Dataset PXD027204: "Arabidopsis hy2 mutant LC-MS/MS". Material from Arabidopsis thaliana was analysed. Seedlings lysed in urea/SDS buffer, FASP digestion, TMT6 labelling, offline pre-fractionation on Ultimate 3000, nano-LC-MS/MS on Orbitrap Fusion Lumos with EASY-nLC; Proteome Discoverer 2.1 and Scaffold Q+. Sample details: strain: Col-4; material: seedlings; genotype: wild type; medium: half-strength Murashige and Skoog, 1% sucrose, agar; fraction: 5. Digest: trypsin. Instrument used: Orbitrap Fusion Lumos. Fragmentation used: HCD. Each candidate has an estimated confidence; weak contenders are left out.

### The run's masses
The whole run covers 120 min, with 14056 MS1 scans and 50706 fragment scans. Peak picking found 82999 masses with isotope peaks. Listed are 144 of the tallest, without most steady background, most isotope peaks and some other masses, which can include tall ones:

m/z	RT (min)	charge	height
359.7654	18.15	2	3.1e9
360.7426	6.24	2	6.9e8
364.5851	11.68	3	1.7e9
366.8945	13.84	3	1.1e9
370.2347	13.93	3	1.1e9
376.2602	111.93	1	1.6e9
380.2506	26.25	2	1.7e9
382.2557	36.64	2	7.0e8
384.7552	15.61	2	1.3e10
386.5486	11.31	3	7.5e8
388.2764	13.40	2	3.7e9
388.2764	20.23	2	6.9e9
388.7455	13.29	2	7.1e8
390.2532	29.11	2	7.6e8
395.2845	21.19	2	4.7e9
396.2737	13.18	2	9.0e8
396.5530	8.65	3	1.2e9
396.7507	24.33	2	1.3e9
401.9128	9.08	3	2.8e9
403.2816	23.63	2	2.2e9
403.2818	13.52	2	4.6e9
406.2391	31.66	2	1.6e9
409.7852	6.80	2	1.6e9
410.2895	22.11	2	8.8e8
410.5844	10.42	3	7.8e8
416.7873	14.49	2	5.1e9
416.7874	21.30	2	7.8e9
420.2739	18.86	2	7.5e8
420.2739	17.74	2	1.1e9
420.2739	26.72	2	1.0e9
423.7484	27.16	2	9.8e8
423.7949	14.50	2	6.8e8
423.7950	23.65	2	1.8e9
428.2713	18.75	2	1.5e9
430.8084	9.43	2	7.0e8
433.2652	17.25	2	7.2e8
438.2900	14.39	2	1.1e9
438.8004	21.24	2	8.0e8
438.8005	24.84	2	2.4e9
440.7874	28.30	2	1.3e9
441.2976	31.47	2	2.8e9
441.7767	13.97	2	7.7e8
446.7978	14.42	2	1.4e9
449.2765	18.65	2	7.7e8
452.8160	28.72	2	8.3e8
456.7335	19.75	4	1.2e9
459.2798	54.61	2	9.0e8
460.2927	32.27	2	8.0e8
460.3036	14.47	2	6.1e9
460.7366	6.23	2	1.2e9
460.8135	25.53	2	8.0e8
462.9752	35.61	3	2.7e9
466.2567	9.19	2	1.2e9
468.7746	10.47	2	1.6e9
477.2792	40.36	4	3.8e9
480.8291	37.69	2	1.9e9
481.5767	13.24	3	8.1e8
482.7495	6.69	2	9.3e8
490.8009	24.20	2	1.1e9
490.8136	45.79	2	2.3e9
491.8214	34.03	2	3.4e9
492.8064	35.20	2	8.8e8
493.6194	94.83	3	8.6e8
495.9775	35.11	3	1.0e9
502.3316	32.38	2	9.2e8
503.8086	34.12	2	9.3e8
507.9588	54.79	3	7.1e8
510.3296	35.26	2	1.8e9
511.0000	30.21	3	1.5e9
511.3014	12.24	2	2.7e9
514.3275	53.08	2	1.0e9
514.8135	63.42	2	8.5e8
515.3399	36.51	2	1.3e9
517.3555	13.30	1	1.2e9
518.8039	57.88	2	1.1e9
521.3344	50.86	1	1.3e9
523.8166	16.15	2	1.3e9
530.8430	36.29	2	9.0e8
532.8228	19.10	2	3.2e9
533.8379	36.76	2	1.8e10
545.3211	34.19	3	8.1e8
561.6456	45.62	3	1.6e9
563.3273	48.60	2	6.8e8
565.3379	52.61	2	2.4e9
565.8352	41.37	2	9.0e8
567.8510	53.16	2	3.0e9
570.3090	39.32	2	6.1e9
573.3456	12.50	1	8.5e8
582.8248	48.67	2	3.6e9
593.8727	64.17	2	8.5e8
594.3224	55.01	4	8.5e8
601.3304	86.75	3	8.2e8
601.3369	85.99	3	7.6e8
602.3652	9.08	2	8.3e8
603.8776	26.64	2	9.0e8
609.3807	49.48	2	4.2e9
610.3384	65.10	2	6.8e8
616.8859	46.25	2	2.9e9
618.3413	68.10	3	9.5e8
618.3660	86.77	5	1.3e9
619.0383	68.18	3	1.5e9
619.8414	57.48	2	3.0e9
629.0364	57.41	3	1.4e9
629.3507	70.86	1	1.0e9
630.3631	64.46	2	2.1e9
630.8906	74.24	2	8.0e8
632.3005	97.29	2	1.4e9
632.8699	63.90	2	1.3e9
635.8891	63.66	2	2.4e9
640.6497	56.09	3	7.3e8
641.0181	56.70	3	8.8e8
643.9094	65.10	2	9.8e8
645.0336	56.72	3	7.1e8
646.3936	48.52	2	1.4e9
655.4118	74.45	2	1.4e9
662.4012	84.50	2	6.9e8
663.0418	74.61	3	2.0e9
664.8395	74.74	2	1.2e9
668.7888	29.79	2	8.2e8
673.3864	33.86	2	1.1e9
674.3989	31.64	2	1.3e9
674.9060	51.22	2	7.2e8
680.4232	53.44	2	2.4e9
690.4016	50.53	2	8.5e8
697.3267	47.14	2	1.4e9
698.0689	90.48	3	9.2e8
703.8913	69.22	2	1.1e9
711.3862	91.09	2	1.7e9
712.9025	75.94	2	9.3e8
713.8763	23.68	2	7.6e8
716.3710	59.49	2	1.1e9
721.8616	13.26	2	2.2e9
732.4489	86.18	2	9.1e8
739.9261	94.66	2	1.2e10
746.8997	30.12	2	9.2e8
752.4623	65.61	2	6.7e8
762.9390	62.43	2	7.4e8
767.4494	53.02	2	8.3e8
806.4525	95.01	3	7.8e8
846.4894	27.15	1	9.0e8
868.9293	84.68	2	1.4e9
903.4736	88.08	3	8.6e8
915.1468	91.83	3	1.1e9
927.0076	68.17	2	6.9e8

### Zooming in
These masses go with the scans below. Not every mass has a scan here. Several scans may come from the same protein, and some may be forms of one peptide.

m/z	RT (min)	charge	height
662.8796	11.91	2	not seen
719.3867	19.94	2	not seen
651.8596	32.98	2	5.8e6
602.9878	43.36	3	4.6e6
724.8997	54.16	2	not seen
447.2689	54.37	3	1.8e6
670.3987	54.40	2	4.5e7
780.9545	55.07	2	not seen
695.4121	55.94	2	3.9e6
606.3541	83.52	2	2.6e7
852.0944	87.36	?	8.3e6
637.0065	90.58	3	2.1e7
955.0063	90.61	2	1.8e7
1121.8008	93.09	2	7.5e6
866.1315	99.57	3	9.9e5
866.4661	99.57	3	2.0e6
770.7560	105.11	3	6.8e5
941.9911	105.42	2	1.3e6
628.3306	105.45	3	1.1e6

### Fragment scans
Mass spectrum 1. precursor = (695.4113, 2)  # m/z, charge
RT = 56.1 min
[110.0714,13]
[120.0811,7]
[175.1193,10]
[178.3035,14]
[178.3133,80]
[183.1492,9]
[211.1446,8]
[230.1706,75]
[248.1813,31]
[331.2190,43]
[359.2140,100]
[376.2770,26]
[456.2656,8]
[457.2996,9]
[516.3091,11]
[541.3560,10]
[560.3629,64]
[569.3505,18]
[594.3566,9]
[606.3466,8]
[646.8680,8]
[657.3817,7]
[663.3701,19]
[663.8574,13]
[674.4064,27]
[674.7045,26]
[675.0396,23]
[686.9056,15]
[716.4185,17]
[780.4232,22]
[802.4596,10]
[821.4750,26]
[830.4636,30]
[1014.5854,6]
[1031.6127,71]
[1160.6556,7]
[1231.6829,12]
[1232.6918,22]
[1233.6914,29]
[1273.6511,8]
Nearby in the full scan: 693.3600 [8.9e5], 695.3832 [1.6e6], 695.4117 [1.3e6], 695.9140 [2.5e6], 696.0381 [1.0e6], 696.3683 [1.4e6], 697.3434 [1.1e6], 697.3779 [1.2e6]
Ions assigned: 376.2770: y1, 560.3629: y3, 674.4064: y4, 821.4750: y5, 1031.6127: y7, 516.3091: y7++, 359.2140: b1, 456.2656: b2, 569.3505: b3, 716.4185: b4, 830.4636: b5, 657.3817: y4-NH3, 1014.5854: y7-NH3, 331.2190: a1, 541.3560: a3, 686.9056: p-NH3++, 183.1492: PI-CO internal, 211.1446: PI internal, 120.0811: Imm-F, 230.1706: cleaved tag
What it could be:
* [TMT6plex]-EPIFNPSK[TMT6plex] [99%]
From: Aspartyl protease family protein At5g10770 (At5g10770, Q8S9J6)

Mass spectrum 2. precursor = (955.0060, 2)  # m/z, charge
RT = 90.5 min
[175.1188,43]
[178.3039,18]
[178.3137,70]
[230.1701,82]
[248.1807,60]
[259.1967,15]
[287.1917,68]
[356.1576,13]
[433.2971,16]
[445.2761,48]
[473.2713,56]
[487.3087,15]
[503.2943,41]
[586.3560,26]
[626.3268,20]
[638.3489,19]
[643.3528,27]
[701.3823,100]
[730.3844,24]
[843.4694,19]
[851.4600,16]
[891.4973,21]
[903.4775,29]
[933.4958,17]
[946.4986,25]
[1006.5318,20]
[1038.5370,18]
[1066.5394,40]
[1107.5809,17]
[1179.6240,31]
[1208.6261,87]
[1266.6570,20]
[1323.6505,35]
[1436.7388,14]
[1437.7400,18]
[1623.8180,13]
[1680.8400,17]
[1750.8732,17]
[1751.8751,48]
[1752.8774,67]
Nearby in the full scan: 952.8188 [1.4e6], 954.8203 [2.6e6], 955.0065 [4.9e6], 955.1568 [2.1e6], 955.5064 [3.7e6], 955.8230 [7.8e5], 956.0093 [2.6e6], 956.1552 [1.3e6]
Ions assigned: 175.1188: y1, 643.3528: y6, 730.3844: y7, 843.4694: y8, 1006.5318: y9, 1107.5809: y10, 1208.6261: y11, 1323.6505: y12, 1436.7388: y13, 287.1917: b1, 473.2713: b2, 586.3560: b3, 701.3823: b4, 903.4775: b6, 1066.5394: b7, 1179.6240: b8, 1266.6570: b9, 626.3268: y6-NH3, 259.1967: a1, 445.2761: a2, 946.4986: p-NH3++, 356.1576: PSGN internal, 230.1701: cleaved tag, 1437.7400: y13 M+1
What it could be:
* [TMT6plex]-GWLDTTYLSPSGNLR [99%]
From: Probable plastid-lipid-associated protein 12, chloroplastic (PAP12, Q8LAP6)

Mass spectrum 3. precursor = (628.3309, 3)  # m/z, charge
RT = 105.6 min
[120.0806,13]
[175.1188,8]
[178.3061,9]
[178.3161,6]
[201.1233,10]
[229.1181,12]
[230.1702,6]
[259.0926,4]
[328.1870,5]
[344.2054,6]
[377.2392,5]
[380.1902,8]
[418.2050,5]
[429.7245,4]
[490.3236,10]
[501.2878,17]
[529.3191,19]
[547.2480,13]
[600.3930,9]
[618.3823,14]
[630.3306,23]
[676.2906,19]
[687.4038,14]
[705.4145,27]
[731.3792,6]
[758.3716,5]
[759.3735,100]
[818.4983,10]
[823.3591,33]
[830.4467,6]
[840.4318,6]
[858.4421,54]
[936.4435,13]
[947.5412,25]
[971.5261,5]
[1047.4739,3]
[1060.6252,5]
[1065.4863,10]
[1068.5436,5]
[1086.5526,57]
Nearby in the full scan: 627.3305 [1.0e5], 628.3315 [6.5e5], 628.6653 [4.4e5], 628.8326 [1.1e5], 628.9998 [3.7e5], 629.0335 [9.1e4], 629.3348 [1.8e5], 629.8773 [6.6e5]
Ions assigned: 175.1188: y1, 418.2050: y3, 547.2480: y4, 676.2906: y5, 823.3591: y6, 936.4435: y7, 1065.4863: y8, 377.2392: b1, 490.3236: b2, 618.3823: b3, 705.4145: b4, 818.4983: b5, 947.5412: b6, 1060.6252: b7, 1047.4739: y8-H2O, 687.4038: b4-H2O, 120.0806: Imm-F, 230.1702: cleaved tag
What it could be:
* [TMT6plex]-FLQSLELFEENER [99%]
From: Gb|AAD26879.1 (Q9FG63)

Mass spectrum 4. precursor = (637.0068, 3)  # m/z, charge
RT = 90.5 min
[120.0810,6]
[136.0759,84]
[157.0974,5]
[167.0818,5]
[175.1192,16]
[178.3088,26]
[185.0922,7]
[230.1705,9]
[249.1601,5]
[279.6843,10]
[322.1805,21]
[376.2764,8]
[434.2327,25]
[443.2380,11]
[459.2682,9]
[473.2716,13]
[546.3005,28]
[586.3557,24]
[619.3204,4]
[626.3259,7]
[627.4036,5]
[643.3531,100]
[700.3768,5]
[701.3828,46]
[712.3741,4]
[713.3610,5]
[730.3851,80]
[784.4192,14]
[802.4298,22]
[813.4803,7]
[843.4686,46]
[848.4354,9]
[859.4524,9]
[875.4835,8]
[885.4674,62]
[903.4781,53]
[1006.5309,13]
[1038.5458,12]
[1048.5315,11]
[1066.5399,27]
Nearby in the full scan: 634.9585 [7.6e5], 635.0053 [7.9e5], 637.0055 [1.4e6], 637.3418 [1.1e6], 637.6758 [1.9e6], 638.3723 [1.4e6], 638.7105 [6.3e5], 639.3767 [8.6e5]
The same neutral mass as scan 2, in a different charge state and at about the same time. Shared peaks include that scan's b4, b6, b7, y1, y6, y7, y8 and y9.
Ions assigned: 175.1192: y1, 459.2682: y4, 546.3005: y5, 643.3531: y6, 322.1805: y6++, 730.3851: y7, 843.4686: y8, 1006.5309: y9, 473.2716: b2, 586.3557: b3, 701.3828: b4, 802.4298: b5, 903.4781: b6, 1066.5399: b7, 626.3259: y6-NH3, 712.3741: y7-H2O, 713.3610: y7-NH3, 784.4192: b5-H2O, 885.4674: b6-H2O, 1048.5315: b7-H2O, 875.4835: a6, 1038.5458: a7, 157.0974: SP-CO internal, 167.0818: SP-H2O internal, 185.0922: SP internal, 136.0759: Imm-Y, 230.1705: cleaved tag
What it could be:
* [TMT6plex]-GWLDTTYLSPSGNLR [99%]
From: Probable plastid-lipid-associated protein 12, chloroplastic (PAP12, Q8LAP6)

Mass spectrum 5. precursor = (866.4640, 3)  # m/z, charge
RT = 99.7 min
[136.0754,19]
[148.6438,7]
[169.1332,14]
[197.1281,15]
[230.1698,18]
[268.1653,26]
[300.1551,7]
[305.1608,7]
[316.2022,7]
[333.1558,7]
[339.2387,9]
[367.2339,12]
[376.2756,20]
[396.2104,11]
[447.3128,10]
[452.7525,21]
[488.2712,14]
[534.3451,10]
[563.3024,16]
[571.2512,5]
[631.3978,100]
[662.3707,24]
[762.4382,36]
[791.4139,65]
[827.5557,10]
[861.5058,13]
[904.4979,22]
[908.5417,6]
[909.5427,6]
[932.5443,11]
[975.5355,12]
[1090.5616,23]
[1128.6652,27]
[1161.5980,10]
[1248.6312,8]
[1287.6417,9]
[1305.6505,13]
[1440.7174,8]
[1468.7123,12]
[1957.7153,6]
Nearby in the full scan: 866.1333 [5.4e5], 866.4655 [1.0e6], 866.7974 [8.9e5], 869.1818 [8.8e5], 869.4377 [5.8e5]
Ions assigned: 376.2756: y1, 447.3128: y2, 534.3451: y3, 631.3978: y4, 316.2022: y4++, 762.4382: y5, 861.5058: y6, 932.5443: y7, 1128.6652: y9, 563.3024: b3, 662.3707: b4, 791.4139: b5, 904.4979: b6, 975.5355: b7, 1090.5616: b8, 1161.5980: b9, 1248.6312: b10, 1305.6505: b11, 1468.7123: b12, 1287.6417: b11-H2O, 1440.7174: a12, 169.1332: PV-CO internal, 197.1281: PV internal, 268.1653: PVA internal, 300.1551: LAD internal, 367.2339: PVAV internal, 136.0754: Imm-Y, 230.1698: cleaved tag
What it could be:
* [TMT6plex]-DAFVELADASGYPVAVMPSAK[TMT6plex] at M+1 [99%]
From: Pyruvate decarboxylase 3 (PDC3, Q9M039)

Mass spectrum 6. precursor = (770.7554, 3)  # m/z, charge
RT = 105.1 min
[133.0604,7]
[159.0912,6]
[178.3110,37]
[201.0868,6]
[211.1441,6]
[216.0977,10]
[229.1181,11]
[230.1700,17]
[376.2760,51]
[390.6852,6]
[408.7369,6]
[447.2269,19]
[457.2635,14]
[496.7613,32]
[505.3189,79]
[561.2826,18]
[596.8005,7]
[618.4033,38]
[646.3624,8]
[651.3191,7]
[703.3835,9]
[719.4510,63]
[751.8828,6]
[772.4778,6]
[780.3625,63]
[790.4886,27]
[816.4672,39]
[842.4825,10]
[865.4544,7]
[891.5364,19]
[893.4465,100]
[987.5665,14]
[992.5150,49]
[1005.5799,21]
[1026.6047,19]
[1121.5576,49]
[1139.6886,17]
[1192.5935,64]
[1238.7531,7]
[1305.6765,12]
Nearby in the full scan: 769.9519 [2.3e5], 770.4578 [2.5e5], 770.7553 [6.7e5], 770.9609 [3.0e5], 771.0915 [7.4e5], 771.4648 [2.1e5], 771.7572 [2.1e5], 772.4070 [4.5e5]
Ions assigned: 376.2760: y1, 505.3189: y2, 618.4033: y3, 719.4510: y4, 790.4886: y5, 891.5364: y6, 1005.5799: y7, 651.3191: b3, 780.3625: b4, 893.4465: b5, 992.5150: b6, 1121.5576: b7, 1192.5935: b8, 1305.6765: b9, 772.4778: y5-H2O, 987.5665: y7-H2O, 865.4544: a5, 201.0868: EA internal, 216.0977: NT internal, 229.1181: VE internal, 230.1700: cleaved tag
What it could be:
* [TMT6plex]-YEEELVEAINTATLEK[TMT6plex] [99%]
From: Pyruvate decarboxylase 3 (PDC3, Q9M039)

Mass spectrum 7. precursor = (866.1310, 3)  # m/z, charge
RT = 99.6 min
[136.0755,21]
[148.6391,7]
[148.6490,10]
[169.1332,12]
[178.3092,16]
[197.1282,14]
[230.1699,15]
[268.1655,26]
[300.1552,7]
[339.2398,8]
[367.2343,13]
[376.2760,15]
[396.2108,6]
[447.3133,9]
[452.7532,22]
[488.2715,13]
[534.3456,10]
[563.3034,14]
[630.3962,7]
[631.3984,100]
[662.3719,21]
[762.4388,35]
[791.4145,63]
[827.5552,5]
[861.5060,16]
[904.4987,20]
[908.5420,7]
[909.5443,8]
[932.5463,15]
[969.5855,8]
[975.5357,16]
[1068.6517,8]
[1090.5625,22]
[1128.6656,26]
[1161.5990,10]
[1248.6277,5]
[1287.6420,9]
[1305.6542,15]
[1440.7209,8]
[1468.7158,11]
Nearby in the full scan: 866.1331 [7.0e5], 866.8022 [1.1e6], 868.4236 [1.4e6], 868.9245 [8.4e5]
Ions assigned: 376.2760: y1, 447.3133: y2, 534.3456: y3, 631.3984: y4, 762.4388: y5, 861.5060: y6, 932.5463: y7, 1128.6656: y9, 563.3034: b3, 662.3719: b4, 791.4145: b5, 904.4987: b6, 975.5357: b7, 1090.5625: b8, 1161.5990: b9, 1248.6277: b10, 1305.6542: b11, 1468.7158: b12, 1287.6420: b11-H2O, 1440.7209: a12, 169.1332: PV-CO internal, 197.1282: PV internal, 268.1655: PVA internal, 300.1552: LAD internal, 367.2343: PVAV internal, 136.0755: Imm-Y, 230.1699: cleaved tag
What it could be:
* [TMT6plex]-DAFVELADASGYPVAVMPSAK[TMT6plex] [99%]
From: Pyruvate decarboxylase 3 (PDC3, Q9M039)

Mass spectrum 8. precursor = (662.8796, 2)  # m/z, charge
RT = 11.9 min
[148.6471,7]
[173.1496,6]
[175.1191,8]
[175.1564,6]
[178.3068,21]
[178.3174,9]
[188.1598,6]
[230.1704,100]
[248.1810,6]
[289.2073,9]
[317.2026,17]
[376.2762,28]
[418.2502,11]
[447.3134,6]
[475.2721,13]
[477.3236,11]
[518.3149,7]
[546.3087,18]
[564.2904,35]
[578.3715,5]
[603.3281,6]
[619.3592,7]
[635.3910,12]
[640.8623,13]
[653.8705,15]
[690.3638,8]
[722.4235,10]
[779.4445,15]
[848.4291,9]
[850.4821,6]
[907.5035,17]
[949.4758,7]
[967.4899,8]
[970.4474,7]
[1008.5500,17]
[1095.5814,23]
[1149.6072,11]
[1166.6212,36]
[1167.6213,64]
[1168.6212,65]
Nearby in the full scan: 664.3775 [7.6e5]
Ions assigned: 376.2762: y1, 477.3236: y2, 578.3715: y3, 635.3910: y4, 722.4235: y5, 779.4445: y6, 850.4821: y7, 907.5035: y8, 1008.5500: y9, 317.2026: b1, 418.2502: b2, 475.2721: b3, 546.3087: b4, 603.3281: b5, 690.3638: b6, 848.4291: b8, 949.4758: b9, 289.2073: a1, 518.3149: a4, 653.8705: p-H2O++, 230.1704: cleaved tag
What it could be:
* [TMT6plex]-STGAGSGTTK[TMT6plex] [99%]
From: Probable histone H2AXa (At1g08880, O04848)

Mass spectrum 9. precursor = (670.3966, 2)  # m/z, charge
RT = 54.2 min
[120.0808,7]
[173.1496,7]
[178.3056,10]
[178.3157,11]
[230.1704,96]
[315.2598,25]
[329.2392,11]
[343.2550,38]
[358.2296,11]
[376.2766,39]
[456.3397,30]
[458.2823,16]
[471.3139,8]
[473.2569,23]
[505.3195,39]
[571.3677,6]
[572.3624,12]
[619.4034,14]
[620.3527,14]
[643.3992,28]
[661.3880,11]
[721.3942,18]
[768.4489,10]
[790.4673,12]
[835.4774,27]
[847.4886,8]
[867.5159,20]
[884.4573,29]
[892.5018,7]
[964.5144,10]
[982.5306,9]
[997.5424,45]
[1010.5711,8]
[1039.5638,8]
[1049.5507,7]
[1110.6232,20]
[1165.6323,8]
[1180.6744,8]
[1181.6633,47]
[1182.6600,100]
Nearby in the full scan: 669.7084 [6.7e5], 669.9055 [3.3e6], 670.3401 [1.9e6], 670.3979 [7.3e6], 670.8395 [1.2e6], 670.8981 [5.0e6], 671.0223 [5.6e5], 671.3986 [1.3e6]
Ions assigned: 376.2766: y1, 505.3195: y2, 620.3527: y3, 721.3942: y4, 884.4573: y5, 997.5424: y6, 343.2550: b1, 456.3397: b2, 619.4034: b3, 835.4774: b5, 964.5144: b6, 315.2598: a1, 661.3880: p-H2O++, 230.1704: cleaved tag
What it could be:
* [TMT6plex]-ILYTDEK[TMT6plex] [99%]
From: Probable plastid-lipid-associated protein 12, chloroplastic (PAP12, Q8LAP6)

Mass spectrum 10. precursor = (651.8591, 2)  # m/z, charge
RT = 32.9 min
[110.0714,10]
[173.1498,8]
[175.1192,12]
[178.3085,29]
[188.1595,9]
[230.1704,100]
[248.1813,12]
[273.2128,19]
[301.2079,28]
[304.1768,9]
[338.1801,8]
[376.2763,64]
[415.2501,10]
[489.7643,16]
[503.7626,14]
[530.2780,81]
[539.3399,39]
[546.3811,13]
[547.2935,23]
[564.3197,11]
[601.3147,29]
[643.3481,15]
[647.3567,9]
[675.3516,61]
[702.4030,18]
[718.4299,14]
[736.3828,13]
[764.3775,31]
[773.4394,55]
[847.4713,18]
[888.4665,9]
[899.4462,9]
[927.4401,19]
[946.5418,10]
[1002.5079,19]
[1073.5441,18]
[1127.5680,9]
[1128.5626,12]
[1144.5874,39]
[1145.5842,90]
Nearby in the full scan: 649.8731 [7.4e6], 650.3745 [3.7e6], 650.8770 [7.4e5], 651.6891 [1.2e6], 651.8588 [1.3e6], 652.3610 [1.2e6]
Ions assigned: 376.2763: y1, 539.3399: y2, 702.4030: y3, 773.4394: y4, 888.4665: y5, 1002.5079: y6, 301.2079: b1, 415.2501: b2, 530.2780: b3, 601.3147: b4, 764.3775: b5, 927.4401: b6, 273.2128: a1, 736.3828: a5, 899.4462: a6, 643.3481: p-NH3++, 230.1704: cleaved tag
What it could be:
* [TMT6plex]-ANDAYYK[TMT6plex] [99%]
From: Hypersensitive-induced response protein 1 (HIR1, Q9FM19)
Likely interfering peptide: [TMT6plex]-STEQPPHVEGDAVK[TMT6plex], 3+, precursor 651.36. Ions: 546.3811: y3, 547.2935: b3, 675.3516: b4, 718.4299: y5, 847.4713: y6, 946.5418: y7

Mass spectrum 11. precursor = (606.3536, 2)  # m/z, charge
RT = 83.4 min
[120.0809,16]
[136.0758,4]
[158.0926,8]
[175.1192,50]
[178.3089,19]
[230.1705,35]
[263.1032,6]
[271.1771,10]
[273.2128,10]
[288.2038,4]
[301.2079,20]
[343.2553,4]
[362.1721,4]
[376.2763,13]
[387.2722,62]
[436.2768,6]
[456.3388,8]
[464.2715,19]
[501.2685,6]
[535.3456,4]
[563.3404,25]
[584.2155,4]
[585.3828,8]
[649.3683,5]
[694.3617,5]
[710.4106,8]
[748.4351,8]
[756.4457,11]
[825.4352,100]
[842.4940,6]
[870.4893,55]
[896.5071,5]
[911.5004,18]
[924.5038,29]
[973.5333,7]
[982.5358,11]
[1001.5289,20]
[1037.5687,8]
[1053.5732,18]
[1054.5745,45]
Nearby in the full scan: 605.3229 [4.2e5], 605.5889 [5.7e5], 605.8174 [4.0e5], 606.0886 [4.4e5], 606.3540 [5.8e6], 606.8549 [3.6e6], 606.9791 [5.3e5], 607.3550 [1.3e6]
Ions assigned: 175.1192: y1, 288.2038: y2, 387.2722: y3, 649.3683: y5, 748.4351: y6, 911.5004: y7, 301.2079: b1, 464.2715: b2, 563.3404: b3, 710.4106: b4, 825.4352: b5, 924.5038: b6, 158.0926: y1-NH3, 271.1771: y2-NH3, 273.2128: a1, 436.2768: a2, 535.3456: a3, 896.5071: a6, 263.1032: FD internal, 362.1721: VFD internal, 120.0809: Imm-F, 136.0758: Imm-Y, 230.1705: cleaved tag
What it could be:
* [TMT6plex]-AYVFDVIR [99%]
From: Hypersensitive-induced response protein 1 (HIR1, Q9FM19) (or a close relative)

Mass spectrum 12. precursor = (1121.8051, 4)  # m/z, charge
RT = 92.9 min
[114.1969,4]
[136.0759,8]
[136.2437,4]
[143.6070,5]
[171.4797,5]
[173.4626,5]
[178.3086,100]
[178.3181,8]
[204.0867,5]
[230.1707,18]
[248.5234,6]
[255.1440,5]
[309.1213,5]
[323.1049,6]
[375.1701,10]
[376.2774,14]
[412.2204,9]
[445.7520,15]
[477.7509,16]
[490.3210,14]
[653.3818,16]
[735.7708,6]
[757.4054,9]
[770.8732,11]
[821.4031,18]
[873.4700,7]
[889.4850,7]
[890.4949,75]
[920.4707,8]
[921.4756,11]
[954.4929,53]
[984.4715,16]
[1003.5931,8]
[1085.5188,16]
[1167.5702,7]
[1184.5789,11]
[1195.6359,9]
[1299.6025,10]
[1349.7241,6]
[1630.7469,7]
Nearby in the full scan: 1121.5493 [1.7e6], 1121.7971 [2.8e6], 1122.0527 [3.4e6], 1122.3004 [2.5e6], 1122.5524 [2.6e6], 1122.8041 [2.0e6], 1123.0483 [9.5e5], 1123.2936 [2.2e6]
Ions assigned: no assignments
What it could be: no confident match

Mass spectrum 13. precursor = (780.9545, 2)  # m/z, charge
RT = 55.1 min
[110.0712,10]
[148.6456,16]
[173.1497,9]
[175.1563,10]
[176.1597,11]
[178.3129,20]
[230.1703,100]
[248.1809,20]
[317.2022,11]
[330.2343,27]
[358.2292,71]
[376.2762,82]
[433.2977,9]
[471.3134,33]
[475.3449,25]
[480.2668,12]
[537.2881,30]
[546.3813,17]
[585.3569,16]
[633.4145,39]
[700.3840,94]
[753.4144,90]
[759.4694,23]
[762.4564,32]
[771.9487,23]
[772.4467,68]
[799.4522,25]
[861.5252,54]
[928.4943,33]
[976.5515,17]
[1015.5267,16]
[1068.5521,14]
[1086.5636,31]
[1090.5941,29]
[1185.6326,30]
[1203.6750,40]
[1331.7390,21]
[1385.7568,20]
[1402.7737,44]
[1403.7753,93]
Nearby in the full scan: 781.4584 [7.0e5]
Ions assigned: 376.2762: y1, 475.3449: y2, 546.3813: y3, 633.4145: y4, 762.4564: y5, 861.5252: y6, 976.5515: y7, 1090.5941: y8, 1203.6750: y9, 358.2292: b1, 471.3134: b2, 585.3569: b3, 700.3840: b4, 799.4522: b5, 928.4943: b6, 1015.5267: b7, 1086.5636: b8, 1185.6326: b9, 480.2668: y7-NH3++, 537.2881: y8-NH3++, 1068.5521: b8-H2O, 330.2343: a1, 771.9487: p-H2O++, 772.4467: p-NH3++, 230.1703: cleaved tag
What it could be:
* [TMT6plex]-QLNDVESAVK[TMT6plex] [99%]
From: Probable plastid-lipid-associated protein 12, chloroplastic (PAP12, Q8LAP6)

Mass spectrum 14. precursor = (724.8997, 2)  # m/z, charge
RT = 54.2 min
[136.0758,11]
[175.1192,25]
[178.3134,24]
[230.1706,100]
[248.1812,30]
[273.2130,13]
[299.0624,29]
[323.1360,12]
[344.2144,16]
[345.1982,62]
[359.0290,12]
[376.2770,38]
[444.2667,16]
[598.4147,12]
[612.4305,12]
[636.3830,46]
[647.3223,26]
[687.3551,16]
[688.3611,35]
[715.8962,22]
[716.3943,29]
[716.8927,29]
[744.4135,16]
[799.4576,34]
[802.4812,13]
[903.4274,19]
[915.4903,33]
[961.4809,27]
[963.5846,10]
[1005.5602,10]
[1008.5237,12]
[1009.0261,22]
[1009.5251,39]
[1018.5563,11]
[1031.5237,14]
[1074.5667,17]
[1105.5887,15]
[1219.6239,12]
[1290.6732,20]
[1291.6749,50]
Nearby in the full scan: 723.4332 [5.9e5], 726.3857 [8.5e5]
Ions assigned: 175.1192: y1, 345.1982: y7++, 802.4812: y8, 1018.5563: y10, 1105.5887: y11, 344.2144: b1, 647.3223: b4, 961.4809: b8, 1074.5667: b9, 715.8962: p-H2O++, 716.3943: p-NH3++, 230.1706: cleaved tag, 716.8927: p-NH3++ M+1
What it could be:
* [TMT6plex]-NSSELGSGLLSR [99%]
From: ADP-ribosylation factor GTPase-activating protein AGD3 (AGD3, Q5W7F2)

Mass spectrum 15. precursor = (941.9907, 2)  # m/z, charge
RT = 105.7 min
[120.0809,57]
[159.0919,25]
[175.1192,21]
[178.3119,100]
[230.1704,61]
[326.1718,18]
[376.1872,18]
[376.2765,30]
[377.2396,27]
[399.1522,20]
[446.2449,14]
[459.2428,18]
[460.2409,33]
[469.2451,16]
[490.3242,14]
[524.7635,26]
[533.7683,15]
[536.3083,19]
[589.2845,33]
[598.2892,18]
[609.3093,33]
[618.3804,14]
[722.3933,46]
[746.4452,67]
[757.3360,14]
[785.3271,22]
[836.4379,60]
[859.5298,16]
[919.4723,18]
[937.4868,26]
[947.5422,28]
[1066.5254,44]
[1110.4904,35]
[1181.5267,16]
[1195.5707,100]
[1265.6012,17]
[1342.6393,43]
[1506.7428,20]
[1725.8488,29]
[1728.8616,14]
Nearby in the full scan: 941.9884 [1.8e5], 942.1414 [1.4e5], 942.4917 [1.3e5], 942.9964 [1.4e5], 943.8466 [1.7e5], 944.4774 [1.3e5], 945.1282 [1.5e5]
Same neutral mass as scan 3, at another charge and at about the same time. Shared peaks include that scan's b1, b2, b3, b6 and y1.
Ions assigned: 175.1192: y1, 1265.6012: y10, 1506.7428: y12, 377.2396: b1, 490.3242: b2, 618.3804: b3, 947.5422: b6, 120.0809: Imm-F, 230.1704: cleaved tag
What it could be:
* [TMT6plex]-FLQSLELFEENER [90%]
From: Gb|AAD26879.1 (Q9FG63)

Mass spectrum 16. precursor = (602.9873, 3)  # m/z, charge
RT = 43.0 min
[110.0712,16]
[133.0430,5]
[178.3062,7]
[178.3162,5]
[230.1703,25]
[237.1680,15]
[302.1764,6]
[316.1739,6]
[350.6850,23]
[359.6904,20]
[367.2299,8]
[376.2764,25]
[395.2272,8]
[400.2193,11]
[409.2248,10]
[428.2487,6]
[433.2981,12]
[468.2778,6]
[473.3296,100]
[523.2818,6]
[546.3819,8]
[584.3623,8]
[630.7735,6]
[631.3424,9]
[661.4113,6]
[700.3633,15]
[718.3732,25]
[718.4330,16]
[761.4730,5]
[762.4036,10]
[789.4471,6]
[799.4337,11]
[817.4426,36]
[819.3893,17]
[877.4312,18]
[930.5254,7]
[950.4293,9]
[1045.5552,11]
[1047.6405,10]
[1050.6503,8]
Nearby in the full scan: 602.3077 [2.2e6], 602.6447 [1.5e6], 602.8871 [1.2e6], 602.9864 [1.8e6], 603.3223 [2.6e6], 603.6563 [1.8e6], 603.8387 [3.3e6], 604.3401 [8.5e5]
Ions assigned: 376.2764: y1, 473.3296: y2, 237.1680: y2++, 762.4036: y4, 877.4312: y5, 367.2299: b1, 468.2778: b2, 631.3424: b3, 316.1739: b3++, 718.3732: b4, 359.6904: b4++, 817.4426: b5, 409.2248: b5++, 930.5254: b6, 1045.5552: b7, 523.2818: b7++, 584.3623: y3-H2O, 700.3633: b4-H2O, 350.6850: b4-H2O++, 799.4337: b5-H2O, 400.2193: b5-H2O++, 789.4471: a5, 110.0712: Imm-H, 133.0430: Imm-C(cam), 230.1703: cleaved tag
What it could be:
* [TMT6plex]-HTYSVIDC[Carbamidomethyl]EPK[TMT6plex] [99%]
From: Gb|AAD26879.1 (Q9FG63)

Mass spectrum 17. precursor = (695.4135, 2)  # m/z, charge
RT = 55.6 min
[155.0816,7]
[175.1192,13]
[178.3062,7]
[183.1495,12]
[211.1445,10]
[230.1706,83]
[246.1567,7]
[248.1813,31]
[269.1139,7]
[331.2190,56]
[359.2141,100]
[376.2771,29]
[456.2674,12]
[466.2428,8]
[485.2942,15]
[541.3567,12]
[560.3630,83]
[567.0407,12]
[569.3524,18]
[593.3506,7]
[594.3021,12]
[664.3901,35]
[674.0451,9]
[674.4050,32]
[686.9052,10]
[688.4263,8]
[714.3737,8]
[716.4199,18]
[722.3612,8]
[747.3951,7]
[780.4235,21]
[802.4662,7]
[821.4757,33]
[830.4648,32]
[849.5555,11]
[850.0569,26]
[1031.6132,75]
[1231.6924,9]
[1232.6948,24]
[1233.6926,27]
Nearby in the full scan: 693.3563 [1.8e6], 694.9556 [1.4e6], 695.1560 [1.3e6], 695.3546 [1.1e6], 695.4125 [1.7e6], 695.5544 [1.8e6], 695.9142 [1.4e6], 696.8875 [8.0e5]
Same precursor as scan 1. The peaks in common include that scan's b3, b4, b5, y1, y3, y4, y5 and y7.
Ions assigned: 376.2771: y1, 560.3630: y3, 674.4050: y4, 821.4757: y5, 1031.6132: y7, 359.2141: b1, 456.2674: b2, 569.3524: b3, 716.4199: b4, 830.4648: b5, 331.2190: a1, 541.3567: a3, 688.4263: a4, 802.4662: a5, 686.9052: p-NH3++, 183.1495: PI-CO internal, 211.1445: PI internal, 230.1706: cleaved tag
What it could be:
* [TMT6plex]-EPIFNPSK[TMT6plex] [99%]
From: Aspartyl protease family protein At5g10770 (At5g10770, Q8S9J6)

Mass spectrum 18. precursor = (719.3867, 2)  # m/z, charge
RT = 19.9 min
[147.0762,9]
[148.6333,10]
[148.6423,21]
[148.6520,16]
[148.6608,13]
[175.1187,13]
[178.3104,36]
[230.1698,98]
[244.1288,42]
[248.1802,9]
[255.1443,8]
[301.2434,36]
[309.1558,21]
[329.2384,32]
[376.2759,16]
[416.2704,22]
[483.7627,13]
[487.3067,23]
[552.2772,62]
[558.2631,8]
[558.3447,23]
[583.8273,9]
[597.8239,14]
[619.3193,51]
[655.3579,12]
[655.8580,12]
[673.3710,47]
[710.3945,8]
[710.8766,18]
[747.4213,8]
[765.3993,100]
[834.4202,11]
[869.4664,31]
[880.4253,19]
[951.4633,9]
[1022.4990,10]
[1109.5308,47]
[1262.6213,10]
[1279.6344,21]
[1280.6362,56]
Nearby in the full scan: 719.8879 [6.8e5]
Ions assigned: 147.0762: y1, 244.1288: y2, 552.2772: y5, 765.3993: y7, 880.4253: y8, 951.4633: y9, 1022.4990: y10, 1109.5308: y11, 329.2384: b1, 416.2704: b2, 487.3067: b3, 558.3447: b4, 673.3710: b5, 597.8239: b10++, 655.3579: b5-H2O, 869.4664: b7-NH3, 483.7627: b8-NH3++, 301.2434: a1, 710.8766: p-NH3++, 309.1558: PPN internal, 230.1698: cleaved tag
What it could be:
* [TMT6plex]-VSAAN[Deamidated]GRPPNPQ [99%]
From: Pyruvate decarboxylase 3 (PDC3, Q9M039) (or a close relative)

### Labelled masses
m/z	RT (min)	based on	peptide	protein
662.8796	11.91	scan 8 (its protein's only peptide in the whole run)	[TMT6plex]-STGAGSGTTK[TMT6plex]	At1g08880 (rests on one peptide)
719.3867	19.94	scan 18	[TMT6plex]-VSAAN[Deamidated]GRPPNPQ	PDC3 (or a close relative)
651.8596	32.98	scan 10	[TMT6plex]-ANDAYYK[TMT6plex]	HIR1
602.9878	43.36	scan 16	[TMT6plex]-HTYSVIDC[Carbamidomethyl]EPK[TMT6plex]	Gb|AAD26879.1 (Q9FG63)
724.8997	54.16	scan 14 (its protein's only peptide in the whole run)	[TMT6plex]-NSSELGSGLLSR	AGD3 (rests on one peptide)
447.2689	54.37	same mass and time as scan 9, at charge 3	[TMT6plex]-ILYTDEK[TMT6plex]	PAP12
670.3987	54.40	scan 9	[TMT6plex]-ILYTDEK[TMT6plex]	PAP12
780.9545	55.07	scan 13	[TMT6plex]-QLNDVESAVK[TMT6plex]	PAP12
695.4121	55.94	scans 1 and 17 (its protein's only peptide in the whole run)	[TMT6plex]-EPIFNPSK[TMT6plex]	At5g10770 (rests on one peptide)
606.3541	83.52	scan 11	[TMT6plex]-AYVFDVIR	HIR1 (or a close relative)
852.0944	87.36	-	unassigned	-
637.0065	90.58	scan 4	[TMT6plex]-GWLDTTYLSPSGNLR	PAP12
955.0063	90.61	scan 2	[TMT6plex]-GWLDTTYLSPSGNLR	PAP12
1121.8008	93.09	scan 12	unassigned	-
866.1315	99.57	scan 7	[TMT6plex]-DAFVELADASGYPVAVMPSAK[TMT6plex]	PDC3
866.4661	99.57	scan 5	[TMT6plex]-DAFVELADASGYPVAVMPSAK[TMT6plex] at M+1	PDC3
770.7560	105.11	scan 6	[TMT6plex]-YEEELVEAINTATLEK[TMT6plex]	PDC3
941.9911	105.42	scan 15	[TMT6plex]-FLQSLELFEENER	Gb|AAD26879.1 (Q9FG63)
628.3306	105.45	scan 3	[TMT6plex]-FLQSLELFEENER	Gb|AAD26879.1 (Q9FG63)

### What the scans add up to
- Scans 2, 4, 9 and 13: 3 peptides of Probable plastid-lipid-associated protein 12, chloroplastic (PAP12, Q8LAP6). These scans cover residues 96-105, 226-240 and 385-391 of its 409 residues.
- Scans 3, 15 and 16: 2 peptides of Gb|AAD26879.1 (Q9FG63). These scans cover residues 107-117 and 149-161 of its 429 residues.
- Scans 5, 6, 7 and 18: 3 peptides of Pyruvate decarboxylase 3 (PDC3, Q9M039). These scans cover residues 256-276, 539-554 and 581-592 of its 592 residues. 1 of the peptides could also come from a close relative.
- Scans 10 and 11: 2 peptides of Hypersensitive-induced response protein 1 (HIR1, Q9FM19). These scans cover residues 83-89 and 99-106 of its 286 residues. 1 of the peptides could also come from a close relative.